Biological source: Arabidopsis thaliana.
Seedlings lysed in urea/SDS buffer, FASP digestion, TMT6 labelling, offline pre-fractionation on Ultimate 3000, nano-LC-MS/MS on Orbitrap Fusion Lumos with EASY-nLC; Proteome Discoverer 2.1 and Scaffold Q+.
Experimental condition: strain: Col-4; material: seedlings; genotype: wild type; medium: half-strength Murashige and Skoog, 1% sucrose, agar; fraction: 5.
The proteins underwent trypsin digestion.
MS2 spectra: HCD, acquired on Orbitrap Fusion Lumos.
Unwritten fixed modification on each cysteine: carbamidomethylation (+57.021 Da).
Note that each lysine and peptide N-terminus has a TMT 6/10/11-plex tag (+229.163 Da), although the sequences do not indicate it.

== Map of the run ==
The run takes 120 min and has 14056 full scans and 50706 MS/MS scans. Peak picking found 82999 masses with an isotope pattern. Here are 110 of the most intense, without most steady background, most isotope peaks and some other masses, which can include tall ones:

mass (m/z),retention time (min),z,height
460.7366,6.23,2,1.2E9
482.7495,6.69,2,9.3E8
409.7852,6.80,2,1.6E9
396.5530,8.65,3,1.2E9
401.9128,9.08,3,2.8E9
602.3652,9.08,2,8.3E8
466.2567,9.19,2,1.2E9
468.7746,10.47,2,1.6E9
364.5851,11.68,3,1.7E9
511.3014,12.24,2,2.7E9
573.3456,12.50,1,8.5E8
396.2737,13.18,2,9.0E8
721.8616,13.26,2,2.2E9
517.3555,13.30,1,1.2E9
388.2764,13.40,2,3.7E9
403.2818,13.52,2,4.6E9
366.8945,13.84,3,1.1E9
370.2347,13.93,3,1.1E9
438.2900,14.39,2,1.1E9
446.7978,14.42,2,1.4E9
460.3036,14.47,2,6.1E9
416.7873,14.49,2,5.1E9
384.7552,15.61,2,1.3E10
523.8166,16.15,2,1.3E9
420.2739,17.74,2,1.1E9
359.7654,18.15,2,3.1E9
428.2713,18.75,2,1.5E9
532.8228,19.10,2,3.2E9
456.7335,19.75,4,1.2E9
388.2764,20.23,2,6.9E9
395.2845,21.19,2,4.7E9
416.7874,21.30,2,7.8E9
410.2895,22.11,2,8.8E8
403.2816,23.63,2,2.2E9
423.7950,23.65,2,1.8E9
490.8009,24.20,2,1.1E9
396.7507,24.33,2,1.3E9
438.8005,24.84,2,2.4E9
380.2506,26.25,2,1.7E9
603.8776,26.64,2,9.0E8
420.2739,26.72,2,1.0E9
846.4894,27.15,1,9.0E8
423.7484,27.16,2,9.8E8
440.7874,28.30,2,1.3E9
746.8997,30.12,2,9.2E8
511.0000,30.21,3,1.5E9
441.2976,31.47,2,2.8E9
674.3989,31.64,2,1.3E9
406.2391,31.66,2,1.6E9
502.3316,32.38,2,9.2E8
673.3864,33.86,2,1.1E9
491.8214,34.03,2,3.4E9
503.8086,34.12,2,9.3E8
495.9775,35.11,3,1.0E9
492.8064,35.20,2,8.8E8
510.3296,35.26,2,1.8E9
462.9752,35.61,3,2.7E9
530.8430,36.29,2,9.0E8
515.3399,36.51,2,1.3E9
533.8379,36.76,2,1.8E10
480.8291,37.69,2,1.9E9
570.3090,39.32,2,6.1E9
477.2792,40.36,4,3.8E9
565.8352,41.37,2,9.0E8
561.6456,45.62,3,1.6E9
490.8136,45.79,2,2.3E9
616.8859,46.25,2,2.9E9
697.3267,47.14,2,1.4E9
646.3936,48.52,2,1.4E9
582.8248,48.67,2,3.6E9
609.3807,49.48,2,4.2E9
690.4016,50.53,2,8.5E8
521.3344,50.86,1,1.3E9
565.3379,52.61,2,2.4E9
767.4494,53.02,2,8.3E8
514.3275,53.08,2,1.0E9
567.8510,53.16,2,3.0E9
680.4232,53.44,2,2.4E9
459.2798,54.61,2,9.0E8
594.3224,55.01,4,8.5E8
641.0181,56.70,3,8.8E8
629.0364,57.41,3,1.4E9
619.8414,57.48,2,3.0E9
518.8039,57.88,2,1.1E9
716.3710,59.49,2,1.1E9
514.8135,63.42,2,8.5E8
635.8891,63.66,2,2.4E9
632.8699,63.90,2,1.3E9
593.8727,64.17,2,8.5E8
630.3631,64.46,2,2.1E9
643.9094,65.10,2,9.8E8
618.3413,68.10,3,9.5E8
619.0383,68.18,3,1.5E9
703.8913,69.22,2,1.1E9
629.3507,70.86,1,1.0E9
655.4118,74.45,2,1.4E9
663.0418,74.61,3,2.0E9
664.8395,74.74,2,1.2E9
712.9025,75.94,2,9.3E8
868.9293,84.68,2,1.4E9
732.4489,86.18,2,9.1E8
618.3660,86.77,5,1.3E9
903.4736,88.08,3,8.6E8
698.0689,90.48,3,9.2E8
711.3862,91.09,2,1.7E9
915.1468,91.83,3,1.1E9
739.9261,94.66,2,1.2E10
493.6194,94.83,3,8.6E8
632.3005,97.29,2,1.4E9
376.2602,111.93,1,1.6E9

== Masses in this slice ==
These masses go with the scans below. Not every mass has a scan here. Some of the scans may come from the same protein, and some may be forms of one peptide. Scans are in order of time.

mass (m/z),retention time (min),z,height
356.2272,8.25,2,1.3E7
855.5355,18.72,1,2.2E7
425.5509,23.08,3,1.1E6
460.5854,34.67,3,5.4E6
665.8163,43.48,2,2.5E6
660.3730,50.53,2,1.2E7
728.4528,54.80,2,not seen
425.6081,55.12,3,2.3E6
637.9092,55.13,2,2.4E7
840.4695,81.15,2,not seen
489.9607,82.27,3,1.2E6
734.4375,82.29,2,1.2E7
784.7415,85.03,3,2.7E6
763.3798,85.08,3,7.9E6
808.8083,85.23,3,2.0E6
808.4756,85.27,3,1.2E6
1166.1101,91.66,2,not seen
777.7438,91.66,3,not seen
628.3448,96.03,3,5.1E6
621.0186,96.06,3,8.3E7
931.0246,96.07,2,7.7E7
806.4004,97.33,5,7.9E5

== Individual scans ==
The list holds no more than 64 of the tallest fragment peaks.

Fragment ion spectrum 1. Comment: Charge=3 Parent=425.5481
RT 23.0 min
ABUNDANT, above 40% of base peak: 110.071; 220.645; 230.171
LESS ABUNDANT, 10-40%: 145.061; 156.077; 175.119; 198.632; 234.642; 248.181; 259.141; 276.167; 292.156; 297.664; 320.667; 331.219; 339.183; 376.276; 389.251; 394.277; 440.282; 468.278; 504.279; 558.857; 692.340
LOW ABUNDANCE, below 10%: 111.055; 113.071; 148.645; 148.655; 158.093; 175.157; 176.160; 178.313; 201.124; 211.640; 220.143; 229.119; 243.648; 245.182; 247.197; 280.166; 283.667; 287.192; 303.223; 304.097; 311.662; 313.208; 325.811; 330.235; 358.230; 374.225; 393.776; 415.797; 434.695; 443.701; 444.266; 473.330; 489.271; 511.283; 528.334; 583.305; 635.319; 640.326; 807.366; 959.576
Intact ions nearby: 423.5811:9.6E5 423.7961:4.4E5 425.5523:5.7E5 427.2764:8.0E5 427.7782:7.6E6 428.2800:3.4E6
ID: THDGMDLTR (prob. 90%)
Labelled peaks: 110.071 imm H; 158.093 y1-NH3; 175.119 y1; 201.124 internal-DL-CO; 229.119 internal-DL; 230.171 whole tag; 234.642 b2++; 259.141 y2-NH3; 276.167 y2; 292.156 b3++; 303.223 a1; 304.097 internal-DGM; 311.662 b4-H2O++; 320.667 b4++; 331.219 b1; 389.251 y3; 434.695 b6-H2O++; 440.282 a2; 443.701 b6++; 468.278 b2; 504.279 y4; 583.305 b3; 635.319 y5; 640.326 b4; 692.340 y6; 807.366 y7

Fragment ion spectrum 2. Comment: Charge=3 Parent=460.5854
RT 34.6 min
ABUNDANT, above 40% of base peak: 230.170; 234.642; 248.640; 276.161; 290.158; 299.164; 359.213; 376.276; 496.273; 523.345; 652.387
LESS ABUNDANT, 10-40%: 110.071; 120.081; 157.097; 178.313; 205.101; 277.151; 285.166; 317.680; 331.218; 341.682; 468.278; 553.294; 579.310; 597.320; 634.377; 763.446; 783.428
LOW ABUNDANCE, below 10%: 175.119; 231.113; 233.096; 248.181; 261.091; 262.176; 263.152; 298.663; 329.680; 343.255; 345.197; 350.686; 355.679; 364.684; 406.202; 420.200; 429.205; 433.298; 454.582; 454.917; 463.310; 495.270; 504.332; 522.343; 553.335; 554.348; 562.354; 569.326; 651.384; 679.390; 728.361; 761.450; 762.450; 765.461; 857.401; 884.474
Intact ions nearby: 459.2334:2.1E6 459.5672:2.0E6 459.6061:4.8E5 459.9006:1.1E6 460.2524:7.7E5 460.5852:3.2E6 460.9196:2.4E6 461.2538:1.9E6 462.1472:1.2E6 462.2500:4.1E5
ID: EHTMEFK (prob. 99%)
Labelled peaks: 110.071 imm H; 120.081 imm F; 205.101 internal-TM-CO; 230.170 whole tag; 233.096 internal-TM; 248.640 b2++; 261.091 internal-ME; 262.176 y2++; 290.158 b3-H2O++; 299.164 b3++; 331.218 a1; 355.679 b4-H2O++; 359.213 b1; 364.684 b4++; 376.276 y1; 420.200 b5-H2O++; 429.205 b5++; 454.582 parent-H2O+++; 454.917 parent-H2O+++ isotope; 468.278 a2; 496.273 b2; 523.345 y2; 569.326 a3; 579.310 b3-H2O; 597.320 b3; 634.377 y3-H2O; 652.387 y3; 728.361 b4; 783.428 y4; 857.401 b5; 884.474 y5

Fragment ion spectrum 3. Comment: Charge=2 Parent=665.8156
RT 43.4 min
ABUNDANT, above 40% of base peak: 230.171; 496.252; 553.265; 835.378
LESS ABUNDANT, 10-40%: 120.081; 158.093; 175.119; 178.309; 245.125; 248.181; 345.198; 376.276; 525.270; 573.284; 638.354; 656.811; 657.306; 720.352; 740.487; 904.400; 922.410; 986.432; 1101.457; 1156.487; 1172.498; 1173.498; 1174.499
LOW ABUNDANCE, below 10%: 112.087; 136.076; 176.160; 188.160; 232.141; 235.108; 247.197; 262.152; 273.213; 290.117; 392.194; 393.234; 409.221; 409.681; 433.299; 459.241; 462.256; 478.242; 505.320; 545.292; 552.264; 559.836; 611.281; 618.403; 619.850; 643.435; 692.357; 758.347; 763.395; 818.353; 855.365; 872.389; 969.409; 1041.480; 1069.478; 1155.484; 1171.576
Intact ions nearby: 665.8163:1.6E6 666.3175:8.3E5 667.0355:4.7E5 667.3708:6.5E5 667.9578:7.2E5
ID: DNNFDSFSR (prob. 99%)
Labelled peaks: 112.087 imm R-NH3; 120.081 imm F; 158.093 y1-NH3; 175.119 y1; 230.171 whole tag; 235.108 internal-SF; 245.125 y2-NH3; 262.152 y2; 345.198 b1; 392.194 y3-NH3; 409.221 y3; 459.241 b2; 478.242 y4-H2O; 496.252 y4; 545.292 a3; 573.284 b3; 611.281 y5; 656.811 parent-H2O++; 657.306 parent-NH3++; 692.357 a4; 720.352 b4; 758.347 y6; 818.353 b5-NH3; 835.378 b5; 855.365 y7-NH3; 872.389 y7; 904.400 b6-H2O; 922.410 b6; 969.409 y8-NH3; 986.432 y8; 1041.480 a7; 1069.478 b7

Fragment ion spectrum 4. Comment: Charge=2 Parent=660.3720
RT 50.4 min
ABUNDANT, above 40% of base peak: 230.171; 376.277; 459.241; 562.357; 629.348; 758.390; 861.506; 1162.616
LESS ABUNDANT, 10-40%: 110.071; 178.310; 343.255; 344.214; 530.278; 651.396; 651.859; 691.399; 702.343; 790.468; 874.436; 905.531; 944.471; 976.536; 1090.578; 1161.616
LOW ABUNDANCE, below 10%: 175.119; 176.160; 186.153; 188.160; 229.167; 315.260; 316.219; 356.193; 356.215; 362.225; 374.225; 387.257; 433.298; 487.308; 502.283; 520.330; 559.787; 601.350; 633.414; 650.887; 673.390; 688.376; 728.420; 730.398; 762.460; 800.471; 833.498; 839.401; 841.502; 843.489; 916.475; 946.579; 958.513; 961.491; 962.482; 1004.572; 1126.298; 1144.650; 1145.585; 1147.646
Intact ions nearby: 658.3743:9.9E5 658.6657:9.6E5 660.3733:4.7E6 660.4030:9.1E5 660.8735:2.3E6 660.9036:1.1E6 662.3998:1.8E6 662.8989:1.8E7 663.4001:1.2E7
ID: NDAVEWK (prob. 99%)
Labelled peaks: 230.171 whole tag; 316.219 a1; 344.214 b1; 376.277 y1; 459.241 b2; 502.283 a3; 530.278 b3; 562.357 y2; 601.350 a4; 629.348 b4; 651.859 parent-NH3++; 673.390 y3-H2O; 691.399 y3; 730.398 a5; 758.390 b5; 790.468 y4; 843.489 y5-H2O; 861.506 y5; 916.475 a6; 944.471 b6; 976.536 y6

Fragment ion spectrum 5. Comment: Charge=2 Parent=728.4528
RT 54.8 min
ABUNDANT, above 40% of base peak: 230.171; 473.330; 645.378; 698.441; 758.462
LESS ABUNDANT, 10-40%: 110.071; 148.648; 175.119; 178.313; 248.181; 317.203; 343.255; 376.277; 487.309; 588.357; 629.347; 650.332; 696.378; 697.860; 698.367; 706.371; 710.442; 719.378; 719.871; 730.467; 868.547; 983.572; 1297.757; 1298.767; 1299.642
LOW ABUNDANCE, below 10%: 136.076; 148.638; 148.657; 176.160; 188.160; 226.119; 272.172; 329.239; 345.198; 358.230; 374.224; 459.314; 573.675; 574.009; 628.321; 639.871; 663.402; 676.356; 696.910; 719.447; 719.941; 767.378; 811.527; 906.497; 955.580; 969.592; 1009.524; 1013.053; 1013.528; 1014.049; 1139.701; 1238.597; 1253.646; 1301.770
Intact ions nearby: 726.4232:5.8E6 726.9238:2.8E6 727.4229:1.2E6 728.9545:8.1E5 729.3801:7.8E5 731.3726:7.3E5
ID: SGLTGLPQPK (prob. 99%)
Labelled peaks: 226.119 internal-PQ; 230.171 whole tag; 317.203 b1; 374.224 b2; 376.277 y1; 459.314 a3; 473.330 y2; 487.309 b3; 588.357 b4; 645.378 b5; 698.441 y4; 719.447 parent-H2O++; 719.941 parent-NH3++; 730.467 a6; 758.462 b6; 811.527 y5; 868.547 y6; 955.580 a8; 969.592 y7; 983.572 b8; 1139.701 y9

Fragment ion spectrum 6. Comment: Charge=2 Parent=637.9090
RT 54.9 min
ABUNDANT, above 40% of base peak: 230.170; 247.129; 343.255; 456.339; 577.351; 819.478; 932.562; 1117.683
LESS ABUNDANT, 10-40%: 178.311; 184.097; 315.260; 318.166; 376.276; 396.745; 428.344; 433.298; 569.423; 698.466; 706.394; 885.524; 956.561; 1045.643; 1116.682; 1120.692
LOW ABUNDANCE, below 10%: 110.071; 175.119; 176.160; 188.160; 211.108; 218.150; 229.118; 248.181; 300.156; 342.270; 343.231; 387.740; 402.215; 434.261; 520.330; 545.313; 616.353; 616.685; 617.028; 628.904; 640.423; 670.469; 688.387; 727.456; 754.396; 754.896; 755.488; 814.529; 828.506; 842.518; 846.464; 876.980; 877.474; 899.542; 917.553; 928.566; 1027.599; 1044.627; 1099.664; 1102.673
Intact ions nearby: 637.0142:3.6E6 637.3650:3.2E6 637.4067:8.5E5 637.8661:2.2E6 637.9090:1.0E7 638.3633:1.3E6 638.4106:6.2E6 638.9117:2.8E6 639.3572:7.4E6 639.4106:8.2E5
ID: LIIEGSGK (prob. 99%)
Labelled peaks: 230.170 whole tag; 300.156 internal-IEG; 315.260 a1; 343.255 b1; 376.276 y1; 428.344 a2; 433.298 y2; 456.339 b2; 520.330 y3; 569.423 b3; 577.351 y4; 628.904 parent-H2O++; 670.469 a4; 688.387 y5-H2O; 698.466 b4; 706.394 y5; 755.488 b5; 814.529 a6; 819.478 y6; 842.518 b6; 899.542 b7; 932.562 y7

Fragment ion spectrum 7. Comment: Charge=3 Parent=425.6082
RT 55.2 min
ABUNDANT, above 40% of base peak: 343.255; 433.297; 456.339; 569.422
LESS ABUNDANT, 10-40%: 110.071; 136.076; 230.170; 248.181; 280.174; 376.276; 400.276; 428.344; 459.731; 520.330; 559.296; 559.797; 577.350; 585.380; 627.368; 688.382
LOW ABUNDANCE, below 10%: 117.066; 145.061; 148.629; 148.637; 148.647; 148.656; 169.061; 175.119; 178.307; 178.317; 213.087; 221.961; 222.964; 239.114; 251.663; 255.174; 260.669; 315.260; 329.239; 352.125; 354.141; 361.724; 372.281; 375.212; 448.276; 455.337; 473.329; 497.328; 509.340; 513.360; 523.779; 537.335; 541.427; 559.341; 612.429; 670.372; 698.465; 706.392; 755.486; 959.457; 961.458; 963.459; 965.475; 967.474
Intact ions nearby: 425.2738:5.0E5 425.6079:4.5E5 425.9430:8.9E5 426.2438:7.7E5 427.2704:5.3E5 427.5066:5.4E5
Same neutral mass as scan 6, at another charge and at about the same time. Shared peaks include that scan's b3, b4, b5, y1, y2, y3, y4 and y5.
ID: LIIEGSGK (prob. 99%)
Labelled peaks: 117.066 internal-GS-CO; 145.061 internal-GS; 230.170 whole tag; 251.663 y3-H2O++; 260.669 y3++; 280.174 y4-H2O++; 315.260 a1; 343.255 b1; 376.276 y1; 428.344 a2; 433.297 y2; 456.339 b2; 520.330 y3; 541.427 a3; 559.341 y4-H2O; 569.422 b3; 577.350 y4; 688.382 y5-H2O; 698.465 b4; 706.392 y5; 755.486 b5

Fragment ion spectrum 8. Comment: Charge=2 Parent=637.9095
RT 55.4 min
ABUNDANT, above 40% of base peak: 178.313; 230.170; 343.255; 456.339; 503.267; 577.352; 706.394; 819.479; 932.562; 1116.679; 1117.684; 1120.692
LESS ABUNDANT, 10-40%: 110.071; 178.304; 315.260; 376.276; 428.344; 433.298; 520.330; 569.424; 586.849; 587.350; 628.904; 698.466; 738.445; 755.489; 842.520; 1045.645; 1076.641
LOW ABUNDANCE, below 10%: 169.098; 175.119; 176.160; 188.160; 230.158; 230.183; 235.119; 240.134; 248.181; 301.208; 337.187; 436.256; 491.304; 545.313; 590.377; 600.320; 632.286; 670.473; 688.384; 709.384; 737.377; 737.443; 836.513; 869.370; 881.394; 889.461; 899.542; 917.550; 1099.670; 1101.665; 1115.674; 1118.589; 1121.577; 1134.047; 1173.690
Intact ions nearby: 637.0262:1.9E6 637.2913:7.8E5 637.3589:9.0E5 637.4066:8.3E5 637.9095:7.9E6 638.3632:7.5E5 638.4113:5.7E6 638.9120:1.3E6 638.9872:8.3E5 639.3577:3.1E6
The same precursor as scan 6. Shared peaks include that scan's b7, y1, y2, y3, y4, y5, y6 and y7.
ID: LIIEGSGK (prob. 99%)
Labelled peaks: 230.170 whole tag; 315.260 a1; 343.255 b1; 376.276 y1; 428.344 a2; 433.298 y2; 456.339 b2; 520.330 y3; 569.424 b3; 577.352 y4; 628.904 parent-H2O++; 670.473 a4; 688.384 y5-H2O; 698.466 b4; 706.394 y5; 755.489 b5; 819.479 y6; 842.520 b6; 899.542 b7; 932.562 y7

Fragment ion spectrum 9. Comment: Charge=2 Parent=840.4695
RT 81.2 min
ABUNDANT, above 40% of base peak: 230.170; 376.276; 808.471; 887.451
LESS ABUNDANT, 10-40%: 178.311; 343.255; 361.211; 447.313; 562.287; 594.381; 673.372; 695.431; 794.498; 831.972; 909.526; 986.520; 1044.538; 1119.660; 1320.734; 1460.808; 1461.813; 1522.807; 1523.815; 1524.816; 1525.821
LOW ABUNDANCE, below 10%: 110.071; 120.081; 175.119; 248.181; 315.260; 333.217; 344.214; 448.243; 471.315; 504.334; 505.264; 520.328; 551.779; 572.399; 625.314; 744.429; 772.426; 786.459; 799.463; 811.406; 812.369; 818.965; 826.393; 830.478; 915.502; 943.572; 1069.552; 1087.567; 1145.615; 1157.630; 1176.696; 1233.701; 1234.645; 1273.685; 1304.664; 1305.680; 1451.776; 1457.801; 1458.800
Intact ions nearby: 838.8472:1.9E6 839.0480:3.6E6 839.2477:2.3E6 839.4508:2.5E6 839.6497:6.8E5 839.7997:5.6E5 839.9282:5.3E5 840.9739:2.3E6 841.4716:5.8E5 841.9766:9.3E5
ID: IQSDLEELM[+15.9949]K (prob. 90%)
Labelled peaks: 230.170 whole tag; 315.260 a1; 343.255 b1; 376.276 y1; 471.315 b2; 572.399 y3-CH4SO; 673.372 b4; 786.459 b5; 808.471 parent-CH4SO++; 915.502 b6; 943.572 y6-CH4SO; 1044.538 b7; 1157.630 b8; 1273.685 y9-CH4SO; 1304.664 b9

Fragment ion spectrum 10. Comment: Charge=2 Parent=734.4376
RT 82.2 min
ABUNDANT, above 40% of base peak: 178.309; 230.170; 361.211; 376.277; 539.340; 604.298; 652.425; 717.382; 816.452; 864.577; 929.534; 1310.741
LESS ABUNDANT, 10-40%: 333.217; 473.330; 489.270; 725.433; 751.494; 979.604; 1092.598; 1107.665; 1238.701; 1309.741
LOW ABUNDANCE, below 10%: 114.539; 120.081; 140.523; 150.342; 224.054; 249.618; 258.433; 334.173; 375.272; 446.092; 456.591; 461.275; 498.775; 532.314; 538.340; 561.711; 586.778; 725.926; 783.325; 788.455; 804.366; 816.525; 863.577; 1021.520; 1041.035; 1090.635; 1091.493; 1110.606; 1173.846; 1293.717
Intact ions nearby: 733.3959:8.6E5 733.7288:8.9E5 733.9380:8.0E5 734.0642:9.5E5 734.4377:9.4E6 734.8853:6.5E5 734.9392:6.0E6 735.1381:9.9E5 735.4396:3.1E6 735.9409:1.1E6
ID: MQDIVLYK (prob. 99%)
Labelled peaks: 230.170 whole tag; 333.217 a1; 361.211 b1; 376.277 y1; 461.275 a2; 489.270 b2; 539.340 y2; 604.298 b3; 652.425 y3; 717.382 b4; 725.433 parent-H2O++; 725.926 parent-NH3++; 751.494 y4; 788.455 a5; 816.452 b5; 864.577 y5; 929.534 b6; 979.604 y6; 1090.635 y7-NH3; 1092.598 b7; 1107.665 y7

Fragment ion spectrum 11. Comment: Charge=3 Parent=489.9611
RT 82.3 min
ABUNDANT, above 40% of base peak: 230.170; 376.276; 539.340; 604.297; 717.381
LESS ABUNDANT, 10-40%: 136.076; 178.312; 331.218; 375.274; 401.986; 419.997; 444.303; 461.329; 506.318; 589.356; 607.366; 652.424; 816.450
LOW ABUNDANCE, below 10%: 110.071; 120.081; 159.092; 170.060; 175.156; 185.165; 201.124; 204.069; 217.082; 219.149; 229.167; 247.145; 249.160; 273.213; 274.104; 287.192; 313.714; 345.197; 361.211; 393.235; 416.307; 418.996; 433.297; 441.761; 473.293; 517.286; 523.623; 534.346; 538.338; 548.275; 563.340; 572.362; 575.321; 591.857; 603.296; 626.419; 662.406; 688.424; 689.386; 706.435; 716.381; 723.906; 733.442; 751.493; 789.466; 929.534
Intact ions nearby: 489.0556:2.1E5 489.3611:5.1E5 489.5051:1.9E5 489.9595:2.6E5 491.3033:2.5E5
The same neutral mass as scan 10, at another charge and at about the same time. Shared peaks include scan 10's b3, b4, b5, b6, y1, y2, y3 and y4.
ID: MQDIVLYK (prob. 99%)
Labelled peaks: 136.076 imm Y; 230.170 whole tag; 361.211 b1; 376.276 y1; 539.340 y2; 604.297 b3; 652.424 y3; 689.386 a4; 717.381 b4; 751.493 y4; 816.450 b5; 929.534 b6

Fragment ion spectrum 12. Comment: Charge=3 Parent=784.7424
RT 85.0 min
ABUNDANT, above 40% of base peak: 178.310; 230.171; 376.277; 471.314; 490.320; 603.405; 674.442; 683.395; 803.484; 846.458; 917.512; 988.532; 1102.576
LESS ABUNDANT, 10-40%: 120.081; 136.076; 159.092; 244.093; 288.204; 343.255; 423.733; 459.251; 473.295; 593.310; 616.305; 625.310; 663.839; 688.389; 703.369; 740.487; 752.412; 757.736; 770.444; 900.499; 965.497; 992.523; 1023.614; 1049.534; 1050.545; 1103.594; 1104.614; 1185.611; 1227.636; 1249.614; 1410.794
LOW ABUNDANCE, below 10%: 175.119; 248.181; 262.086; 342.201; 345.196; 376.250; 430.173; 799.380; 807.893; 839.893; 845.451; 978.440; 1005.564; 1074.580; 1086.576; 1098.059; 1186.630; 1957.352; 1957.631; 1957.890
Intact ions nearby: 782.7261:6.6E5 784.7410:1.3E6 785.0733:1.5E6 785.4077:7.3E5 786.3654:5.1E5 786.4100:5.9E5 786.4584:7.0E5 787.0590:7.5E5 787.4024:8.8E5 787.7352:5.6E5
ID: IQPDYAANM[+15.9949]WNEALNK (prob. 99%)
Labelled peaks: 136.076 imm Y; 159.092 imm W; 230.171 whole tag; 244.093 internal-NE; 262.086 internal-NM[+15.9949]; 343.255 b1; 376.277 y1; 430.173 internal-WNE; 471.314 b2; 473.295 y2-NH3; 490.320 y2; 603.405 y3; 674.442 y4; 683.395 b4; 803.484 y5; 846.458 b5; 900.499 y6-NH3; 988.532 b7; 1074.580 a8; 1086.576 y7-NH3; 1102.576 b8; 1185.611 b9-CH4SO; 1249.614 b9

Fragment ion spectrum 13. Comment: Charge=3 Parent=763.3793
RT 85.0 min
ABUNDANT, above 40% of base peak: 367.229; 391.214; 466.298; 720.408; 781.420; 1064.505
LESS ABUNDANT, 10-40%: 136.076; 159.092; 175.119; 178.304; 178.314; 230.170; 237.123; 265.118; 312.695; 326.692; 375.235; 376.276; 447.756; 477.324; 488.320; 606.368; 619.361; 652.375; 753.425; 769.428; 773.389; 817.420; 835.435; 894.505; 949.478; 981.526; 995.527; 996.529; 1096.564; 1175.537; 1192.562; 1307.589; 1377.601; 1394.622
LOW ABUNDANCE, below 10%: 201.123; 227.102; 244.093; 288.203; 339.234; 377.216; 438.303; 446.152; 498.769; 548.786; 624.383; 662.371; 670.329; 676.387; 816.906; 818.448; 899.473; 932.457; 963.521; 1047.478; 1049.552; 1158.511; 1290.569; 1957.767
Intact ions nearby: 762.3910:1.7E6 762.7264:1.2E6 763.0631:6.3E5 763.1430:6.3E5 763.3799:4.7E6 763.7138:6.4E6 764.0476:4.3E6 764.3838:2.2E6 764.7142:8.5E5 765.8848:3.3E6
ID: HVWELSDQDNDTMLSLR (prob. 99%)
Labelled peaks: 159.092 imm W; 175.119 y1; 201.123 internal-LS; 230.170 whole tag; 244.093 internal-DQ; 288.203 y2; 326.692 b3++; 339.234 a1; 367.229 b1; 375.235 y3; 391.214 b4++; 438.303 a2; 446.152 internal-SDQD; 447.756 b5++; 466.298 b2; 488.320 y4; 548.786 b7++; 619.361 y5; 624.383 a3; 652.375 b3; 670.329 b9++; 720.408 y6; 753.425 a4; 781.420 b4; 817.420 y7-H2O; 835.435 y7; 894.505 b5; 932.457 y8-NH3; 949.478 y8; 963.521 b6-H2O; 1047.478 y9-NH3; 1064.505 y9; 1096.564 b7; 1175.537 y10-NH3; 1192.562 y10; 1290.569 y11-NH3; 1307.589 y11; 1377.601 y12-NH3; 1394.622 y12

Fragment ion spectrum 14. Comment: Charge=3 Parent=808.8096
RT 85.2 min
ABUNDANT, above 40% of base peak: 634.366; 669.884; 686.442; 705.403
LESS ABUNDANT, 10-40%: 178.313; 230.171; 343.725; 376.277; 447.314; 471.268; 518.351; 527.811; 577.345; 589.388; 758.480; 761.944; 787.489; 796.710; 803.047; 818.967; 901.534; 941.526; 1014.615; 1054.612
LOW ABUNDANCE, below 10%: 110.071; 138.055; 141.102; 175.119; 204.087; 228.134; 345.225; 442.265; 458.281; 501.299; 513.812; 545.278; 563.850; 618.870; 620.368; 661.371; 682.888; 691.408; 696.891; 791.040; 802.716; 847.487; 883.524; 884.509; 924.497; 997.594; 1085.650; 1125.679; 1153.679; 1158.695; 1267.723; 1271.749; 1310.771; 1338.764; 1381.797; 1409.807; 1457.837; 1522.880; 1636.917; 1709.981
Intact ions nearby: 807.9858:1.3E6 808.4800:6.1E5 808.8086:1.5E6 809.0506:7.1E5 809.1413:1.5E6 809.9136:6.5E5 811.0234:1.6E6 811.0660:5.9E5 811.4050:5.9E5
ID: RDLTPEIVNAALNTPAAAK isolated at M+1 (prob. 99%)
Labelled peaks: 228.134 internal-LN; 230.171 whole tag; 343.725 y5++; 376.277 y1; 442.265 y7-H2O++; 447.314 y2; 471.268 b6++; 501.299 b2; 518.351 y3; 527.811 b7++; 577.345 b8++; 589.388 y4; 634.366 b9++; 661.371 b10-NH3++; 669.884 b10++; 686.442 y5; 696.891 b11-NH3++; 705.403 b11++; 761.944 b12++; 787.489 y6; 818.967 b13++; 883.524 y7-H2O; 884.509 y7-NH3; 901.534 y7; 924.497 b6-NH3; 941.526 b6; 997.594 y8-NH3; 1014.615 y8; 1054.612 b7; 1085.650 y9; 1125.679 a8; 1153.679 b8; 1267.723 b9; 1310.771 a10; 1338.764 b10; 1381.797 a11; 1409.807 b11; 1522.880 b12; 1636.917 b13

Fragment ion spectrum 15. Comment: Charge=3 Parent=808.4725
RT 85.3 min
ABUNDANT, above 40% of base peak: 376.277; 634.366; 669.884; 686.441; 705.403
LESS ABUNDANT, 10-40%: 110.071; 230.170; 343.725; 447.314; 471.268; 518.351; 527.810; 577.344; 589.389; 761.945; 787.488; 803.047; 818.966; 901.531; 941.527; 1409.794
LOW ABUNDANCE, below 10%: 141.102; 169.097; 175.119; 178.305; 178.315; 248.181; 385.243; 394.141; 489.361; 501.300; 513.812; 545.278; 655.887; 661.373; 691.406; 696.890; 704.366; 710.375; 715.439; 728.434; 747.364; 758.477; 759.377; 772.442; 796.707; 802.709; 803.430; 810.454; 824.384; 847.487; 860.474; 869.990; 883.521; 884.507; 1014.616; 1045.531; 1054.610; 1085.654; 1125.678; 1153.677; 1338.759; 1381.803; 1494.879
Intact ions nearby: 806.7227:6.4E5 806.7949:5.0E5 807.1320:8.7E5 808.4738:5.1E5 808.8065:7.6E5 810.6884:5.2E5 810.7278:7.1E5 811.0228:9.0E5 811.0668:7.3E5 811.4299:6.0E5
ID: RDLTPEIVNAALNTPAAAK (prob. 99%)
Labelled peaks: 141.102 internal-PA-CO; 169.097 internal-PA; 230.170 whole tag; 343.725 y5++; 376.277 y1; 385.243 y6-H2O++; 447.314 y2; 471.268 b6++; 501.300 b2; 518.351 y3; 527.810 b7++; 577.344 b8++; 589.389 y4; 634.366 b9++; 661.373 b10-NH3++; 669.884 b10++; 686.441 y5; 696.890 b11-NH3++; 705.403 b11++; 761.945 b12++; 787.488 y6; 810.454 b13-NH3++; 818.966 b13++; 883.521 y7-H2O; 884.507 y7-NH3; 901.531 y7; 941.527 b6; 1014.616 y8; 1054.610 b7; 1085.654 y9; 1125.678 a8; 1153.677 b8; 1338.759 b10; 1381.803 a11; 1409.794 b11

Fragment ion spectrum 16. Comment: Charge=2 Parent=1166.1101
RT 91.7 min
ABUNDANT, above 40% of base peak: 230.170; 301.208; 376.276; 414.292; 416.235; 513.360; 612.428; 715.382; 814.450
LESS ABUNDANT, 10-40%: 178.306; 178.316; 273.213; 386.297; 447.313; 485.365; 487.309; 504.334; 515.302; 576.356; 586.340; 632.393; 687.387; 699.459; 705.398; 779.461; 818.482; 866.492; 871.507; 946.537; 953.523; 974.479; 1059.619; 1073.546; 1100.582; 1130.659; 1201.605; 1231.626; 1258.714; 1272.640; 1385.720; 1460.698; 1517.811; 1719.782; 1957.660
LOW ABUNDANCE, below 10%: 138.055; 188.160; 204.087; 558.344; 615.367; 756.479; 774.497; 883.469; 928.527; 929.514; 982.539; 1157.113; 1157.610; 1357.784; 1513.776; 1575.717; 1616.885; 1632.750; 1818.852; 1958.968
ID: ALVVSGN[+0.9840]GGDMFSSFQQK (prob. 99%)
Labelled peaks: 230.170 whole tag; 273.213 a1; 301.208 b1; 376.276 y1; 386.297 a2; 414.292 b2; 485.365 a3; 487.309 y2-NH3; 504.334 y2; 513.360 b3; 612.428 b4; 615.367 y3-NH3; 632.393 y3; 699.459 b5; 756.479 b6; 779.461 y4; 866.492 y5; 871.507 b7; 928.527 b8; 953.523 y6; 1100.582 b10; 1231.626 b11; 1460.698 y11; 1575.717 y12; 1632.750 y13; 1719.782 y14; 1818.852 y15

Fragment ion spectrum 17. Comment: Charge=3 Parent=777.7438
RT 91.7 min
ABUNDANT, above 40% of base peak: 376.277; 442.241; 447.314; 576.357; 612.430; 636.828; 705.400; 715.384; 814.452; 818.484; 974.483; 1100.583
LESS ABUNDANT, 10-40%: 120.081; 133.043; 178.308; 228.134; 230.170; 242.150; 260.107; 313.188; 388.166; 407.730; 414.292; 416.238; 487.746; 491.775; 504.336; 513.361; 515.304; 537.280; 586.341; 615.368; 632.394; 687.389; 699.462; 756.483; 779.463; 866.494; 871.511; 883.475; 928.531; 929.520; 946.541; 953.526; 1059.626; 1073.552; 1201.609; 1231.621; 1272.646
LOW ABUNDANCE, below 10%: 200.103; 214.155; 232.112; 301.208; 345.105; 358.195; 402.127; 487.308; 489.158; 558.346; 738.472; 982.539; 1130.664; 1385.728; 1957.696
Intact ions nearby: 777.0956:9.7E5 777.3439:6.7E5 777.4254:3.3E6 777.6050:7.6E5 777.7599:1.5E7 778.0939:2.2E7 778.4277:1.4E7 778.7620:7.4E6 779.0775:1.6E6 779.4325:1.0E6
The same neutral mass as scan 16, in a different charge state and at about the same time. The peaks in common include scan 16's b10, b11, y1, y2, y3, y4, y5 and y6.
ID: ALVVSGN[+0.9840]GGDMFSSFQQK (prob. 99%)
Labelled peaks: 120.081 imm F; 230.170 whole tag; 301.208 b1; 345.105 internal-N[+0.9840]GGD; 376.277 y1; 414.292 b2; 487.308 y2-NH3; 504.336 y2; 513.361 b3; 612.430 b4; 615.368 y3-NH3; 632.394 y3; 699.462 b5; 738.472 b6-H2O; 756.483 b6; 779.463 y4; 866.494 y5; 871.511 b7; 928.531 b8; 953.526 y6; 1100.583 b10; 1231.621 b11

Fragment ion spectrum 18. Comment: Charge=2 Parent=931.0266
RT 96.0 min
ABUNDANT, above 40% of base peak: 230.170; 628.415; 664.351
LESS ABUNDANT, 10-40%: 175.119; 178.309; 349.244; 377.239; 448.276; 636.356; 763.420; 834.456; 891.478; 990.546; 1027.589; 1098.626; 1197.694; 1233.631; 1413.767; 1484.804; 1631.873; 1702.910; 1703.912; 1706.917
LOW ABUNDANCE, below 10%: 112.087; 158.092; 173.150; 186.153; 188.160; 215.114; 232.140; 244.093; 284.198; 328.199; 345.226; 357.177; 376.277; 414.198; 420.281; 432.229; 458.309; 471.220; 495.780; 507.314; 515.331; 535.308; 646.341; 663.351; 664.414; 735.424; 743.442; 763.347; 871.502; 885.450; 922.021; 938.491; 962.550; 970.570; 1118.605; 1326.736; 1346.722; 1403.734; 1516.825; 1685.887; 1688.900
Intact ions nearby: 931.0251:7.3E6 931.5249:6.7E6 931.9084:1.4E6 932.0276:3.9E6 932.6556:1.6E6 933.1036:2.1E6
ID: FASEVAGVQDLGILGR (prob. 99%)
Labelled peaks: 112.087 imm R-NH3; 158.092 y1-NH3; 175.119 y1; 215.114 y2-NH3; 230.170 whole tag; 232.140 y2; 244.093 internal-QD; 284.198 internal-LGI; 328.199 y3-NH3; 345.226 y3; 349.244 a1; 357.177 internal-QDL; 377.239 b1; 414.198 internal-QDLG; 420.281 a2; 448.276 b2; 458.309 y4; 507.314 a3; 515.331 y5; 535.308 b3; 628.415 y6; 636.356 a4; 646.341 b4-H2O; 664.351 b4; 735.424 a5; 743.442 y7; 763.420 b5; 834.456 b6; 871.502 y8; 891.478 b7; 922.021 parent-H2O++; 962.550 a8; 970.570 y9; 990.546 b8; 1027.589 y10; 1098.626 y11; 1118.605 b9; 1197.694 y12; 1233.631 b10; 1326.736 y13; 1346.722 b11; 1403.734 b12; 1413.767 y14; 1484.804 y15; 1516.825 b13

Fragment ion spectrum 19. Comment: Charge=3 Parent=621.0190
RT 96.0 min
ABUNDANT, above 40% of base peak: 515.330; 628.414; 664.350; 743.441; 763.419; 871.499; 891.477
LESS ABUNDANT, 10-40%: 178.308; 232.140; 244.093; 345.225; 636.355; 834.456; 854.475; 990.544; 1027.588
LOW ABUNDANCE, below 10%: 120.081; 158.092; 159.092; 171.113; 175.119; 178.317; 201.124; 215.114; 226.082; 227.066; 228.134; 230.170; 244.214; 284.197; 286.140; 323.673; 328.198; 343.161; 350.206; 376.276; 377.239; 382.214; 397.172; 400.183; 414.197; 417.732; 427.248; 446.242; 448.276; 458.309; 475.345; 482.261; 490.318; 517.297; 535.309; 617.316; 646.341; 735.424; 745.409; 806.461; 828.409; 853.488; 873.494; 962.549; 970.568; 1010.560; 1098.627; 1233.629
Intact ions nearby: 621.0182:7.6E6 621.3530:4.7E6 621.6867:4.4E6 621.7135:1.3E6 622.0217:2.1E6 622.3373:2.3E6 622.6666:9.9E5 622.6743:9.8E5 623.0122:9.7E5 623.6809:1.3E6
The same neutral mass as scan 18, at another charge and at about the same time. The peaks in common include that scan's y4, y5, y6, y7, y8, y9, y10 and y11.
ID: FASEVAGVQDLGILGR (prob. 99%)
Labelled peaks: 120.081 imm F; 158.092 y1-NH3; 171.113 internal-VA; 175.119 y1; 215.114 y2-NH3; 228.134 internal-VQ; 230.170 whole tag; 232.140 y2; 244.093 internal-QD; 284.197 internal-LGI; 286.140 internal-DLG; 328.198 y3-NH3; 343.161 internal-VQD; 345.225 y3; 377.239 b1; 400.183 internal-GVQD; 414.197 internal-QDLG; 427.248 y8-H2O++; 448.276 b2; 458.309 y4; 515.330 y5; 517.297 b3-H2O; 535.309 b3; 628.414 y6; 636.355 a4; 646.341 b4-H2O; 664.350 b4; 735.424 a5; 743.441 y7; 745.409 b5-H2O; 763.419 b5; 806.461 a6; 834.456 b6; 853.488 y8-H2O; 854.475 y8-NH3; 871.499 y8; 891.477 b7; 962.549 a8; 970.568 y9; 990.544 b8; 1010.560 y10-NH3; 1027.588 y10; 1098.627 y11; 1233.629 b10

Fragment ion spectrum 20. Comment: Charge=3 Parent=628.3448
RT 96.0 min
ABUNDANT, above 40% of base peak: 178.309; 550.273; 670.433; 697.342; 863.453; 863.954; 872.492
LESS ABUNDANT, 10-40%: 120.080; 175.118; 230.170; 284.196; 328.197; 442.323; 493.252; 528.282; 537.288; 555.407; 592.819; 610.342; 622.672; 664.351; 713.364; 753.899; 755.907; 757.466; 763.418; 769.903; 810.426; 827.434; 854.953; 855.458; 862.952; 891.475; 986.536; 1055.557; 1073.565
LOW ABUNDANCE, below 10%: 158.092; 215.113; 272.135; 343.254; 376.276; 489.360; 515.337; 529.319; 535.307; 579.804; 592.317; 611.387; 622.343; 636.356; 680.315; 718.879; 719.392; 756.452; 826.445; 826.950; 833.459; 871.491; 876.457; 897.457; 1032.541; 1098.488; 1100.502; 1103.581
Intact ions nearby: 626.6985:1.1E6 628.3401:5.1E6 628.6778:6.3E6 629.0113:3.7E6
ID: FASEVAGVQDLGILGR and a sodium ion in place of a proton (+21.982 Da), position not fixed by the fragments (prob. 40%) / anything else (prob. 60%)
Labelled peaks: 120.080 imm F; 158.092 y1-NH3; 175.118 y1; 215.113 y2-NH3; 230.170 whole tag; 284.196 internal-LGI; 328.197 y3-NH3; 535.307 b3; 610.342 y12++; 611.387 y6-NH3; 622.343 parent-H2O+++; 622.672 parent-NH3+++; 636.356 a4; 664.351 b4; 753.899 y15++; 763.418 b5; 876.457 y8-NH3; 891.475 b7; 1032.541 y10-NH3; 1103.581 y11-NH3

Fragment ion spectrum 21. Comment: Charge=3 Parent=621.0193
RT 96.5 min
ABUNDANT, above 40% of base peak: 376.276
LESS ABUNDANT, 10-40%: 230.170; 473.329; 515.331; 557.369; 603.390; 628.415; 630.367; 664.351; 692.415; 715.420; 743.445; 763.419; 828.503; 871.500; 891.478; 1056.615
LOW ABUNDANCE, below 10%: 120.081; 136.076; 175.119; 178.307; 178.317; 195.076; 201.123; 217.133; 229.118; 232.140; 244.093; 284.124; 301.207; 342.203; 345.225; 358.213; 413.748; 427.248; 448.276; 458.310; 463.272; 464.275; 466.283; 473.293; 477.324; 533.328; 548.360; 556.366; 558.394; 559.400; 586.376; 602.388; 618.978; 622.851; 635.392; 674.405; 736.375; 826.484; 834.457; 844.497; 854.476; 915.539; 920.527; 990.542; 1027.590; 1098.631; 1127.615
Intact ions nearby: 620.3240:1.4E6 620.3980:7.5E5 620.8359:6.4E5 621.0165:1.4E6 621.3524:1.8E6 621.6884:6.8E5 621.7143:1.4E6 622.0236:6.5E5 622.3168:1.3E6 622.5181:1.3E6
Same precursor as scan 19. Shared peaks include that scan's y3, y4, y5, y6, y7, y8, y10 and y11.
ID: FASEVAGVQDLGILGR (prob. 99%)
Labelled peaks: 120.081 imm F; 175.119 y1; 230.170 whole tag; 232.140 y2; 345.225 y3; 427.248 y8-H2O++; 448.276 b2; 458.310 y4; 515.331 y5; 628.415 y6; 664.351 b4; 743.445 y7; 763.419 b5; 834.457 b6; 854.476 y8-NH3; 871.500 y8; 891.478 b7; 990.542 b8; 1027.590 y10; 1098.631 y11
Probable second peptide in the scan: SGVLEIIDIGSATK (3+, m/z 621.04): 376.276 y1; 473.293 b3; 477.324 y2; 548.360 y3; 586.376 b4; 635.392 y4; 692.415 y5; 715.420 b5; 828.503 b6; 920.527 y7; 1056.615 b8

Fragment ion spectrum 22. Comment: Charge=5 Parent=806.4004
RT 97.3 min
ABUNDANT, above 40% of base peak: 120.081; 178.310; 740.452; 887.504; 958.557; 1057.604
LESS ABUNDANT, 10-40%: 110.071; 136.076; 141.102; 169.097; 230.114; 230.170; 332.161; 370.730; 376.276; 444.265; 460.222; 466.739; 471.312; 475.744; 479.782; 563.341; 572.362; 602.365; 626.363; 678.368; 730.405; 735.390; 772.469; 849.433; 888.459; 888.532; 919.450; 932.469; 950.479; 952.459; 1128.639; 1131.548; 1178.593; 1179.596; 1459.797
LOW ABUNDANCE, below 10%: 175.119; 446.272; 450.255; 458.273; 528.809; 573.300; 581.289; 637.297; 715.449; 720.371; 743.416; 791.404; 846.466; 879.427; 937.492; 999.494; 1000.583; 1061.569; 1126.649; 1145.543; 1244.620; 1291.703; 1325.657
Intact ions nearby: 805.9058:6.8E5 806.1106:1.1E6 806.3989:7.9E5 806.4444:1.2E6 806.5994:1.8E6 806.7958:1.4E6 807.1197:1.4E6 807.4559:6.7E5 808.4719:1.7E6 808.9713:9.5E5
ID: YGLDGNTIDFIGHAVALHTNDQHLDQPAFDTVM[+15.9949]R isolated at M+1 (prob. 85%) / anything else (prob. 15%)
Labelled peaks: 110.071 imm H; 120.081 imm F; 136.076 imm Y; 175.119 y1; 230.170 whole tag; 450.255 b2; 458.273 y4-CH4SO; 563.341 b3; 573.300 y5-CH4SO; 637.297 y5; 678.368 b4; 720.371 y6-CH4SO; 735.390 b5; 791.404 y7-CH4SO; 849.433 b6; 888.459 y8-CH4SO; 932.469 b7-H2O; 937.492 b16++; 950.479 b7; 952.459 y8; 1131.548 y10-CH4SO; 1178.593 b9; 1179.596 b9 isotope; 1325.657 b10

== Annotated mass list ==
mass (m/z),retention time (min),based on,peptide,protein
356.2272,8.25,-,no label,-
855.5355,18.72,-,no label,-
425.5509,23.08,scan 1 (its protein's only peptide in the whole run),THDGMDLTR,GDI2 (rests on one peptide)
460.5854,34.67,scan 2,EHTMEFK,"Inositol-1,4,5-trisphosphate 5-phosphatase (A0A178V3G5)"
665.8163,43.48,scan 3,DNNFDSFSR,ATEH1
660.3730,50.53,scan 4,NDAVEWK,"Inositol-1,4,5-trisphosphate 5-phosphatase (A0A178V3G5)"
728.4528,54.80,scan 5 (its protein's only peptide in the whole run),SGLTGLPQPK,CDC5 (rests on one peptide)
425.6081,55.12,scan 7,LIIEGSGK,SDF2
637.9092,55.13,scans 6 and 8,LIIEGSGK,SDF2
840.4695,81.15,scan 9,IQSDLEELM[+15.9949]K,ATEH1
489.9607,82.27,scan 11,MQDIVLYK,ATEH1
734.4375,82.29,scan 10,MQDIVLYK,ATEH1
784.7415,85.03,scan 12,IQPDYAANM[+15.9949]WNEALNK,"Inositol-1,4,5-trisphosphate 5-phosphatase (A0A178V3G5)"
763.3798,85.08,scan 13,HVWELSDQDNDTMLSLR,ATEH1
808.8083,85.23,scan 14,RDLTPEIVNAALNTPAAAK isolated at M+1,ATEH1
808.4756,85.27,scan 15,RDLTPEIVNAALNTPAAAK,ATEH1
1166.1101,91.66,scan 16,ALVVSGN[+0.9840]GGDMFSSFQQK,ATEH1
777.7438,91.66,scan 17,ALVVSGN[+0.9840]GGDMFSSFQQK,ATEH1
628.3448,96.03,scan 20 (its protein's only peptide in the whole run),"FASEVAGVQDLGILGR, carrying a sodium ion in place of a proton (+21.982 Da) at an undetermined site (only a guess)","EMB1467, if the peptide is right (rests on one peptide)"
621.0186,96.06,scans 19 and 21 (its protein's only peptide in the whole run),FASEVAGVQDLGILGR,EMB1467 (rests on one peptide)
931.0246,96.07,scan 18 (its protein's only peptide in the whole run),FASEVAGVQDLGILGR,EMB1467 (rests on one peptide)
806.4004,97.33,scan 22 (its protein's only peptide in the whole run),YGLDGNTIDFIGHAVALHTNDQHLDQPAFDTVM[+15.9949]R isolated at M+1,GDI2 (rests on one peptide)

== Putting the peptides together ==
- Scans 1 and 22: 2 peptides of Guanosine nucleotide diphosphate dissociation inhibitor 2 (GDI2, O24653). These scans cover residues 156-164 and 174-207 of its 444 residues.
- Scans 2, 4 and 12: 3 peptides of Inositol-1,4,5-trisphosphate 5-phosphatase (At4g27020, A0A178V3G5). These scans cover residues 68-74, 134-140 and 365-380 of its 523 residues.
- Scans 3, 9, 10, 11, 13, 14, 15, 16 and 17: 6 peptides of Calcium-binding EF hand family protein (ATEH1, Q9LM78). These scans cover residues 79-97, 246-263, 399-415, 562-569, 652-661 and 889-897 of its 1019 residues.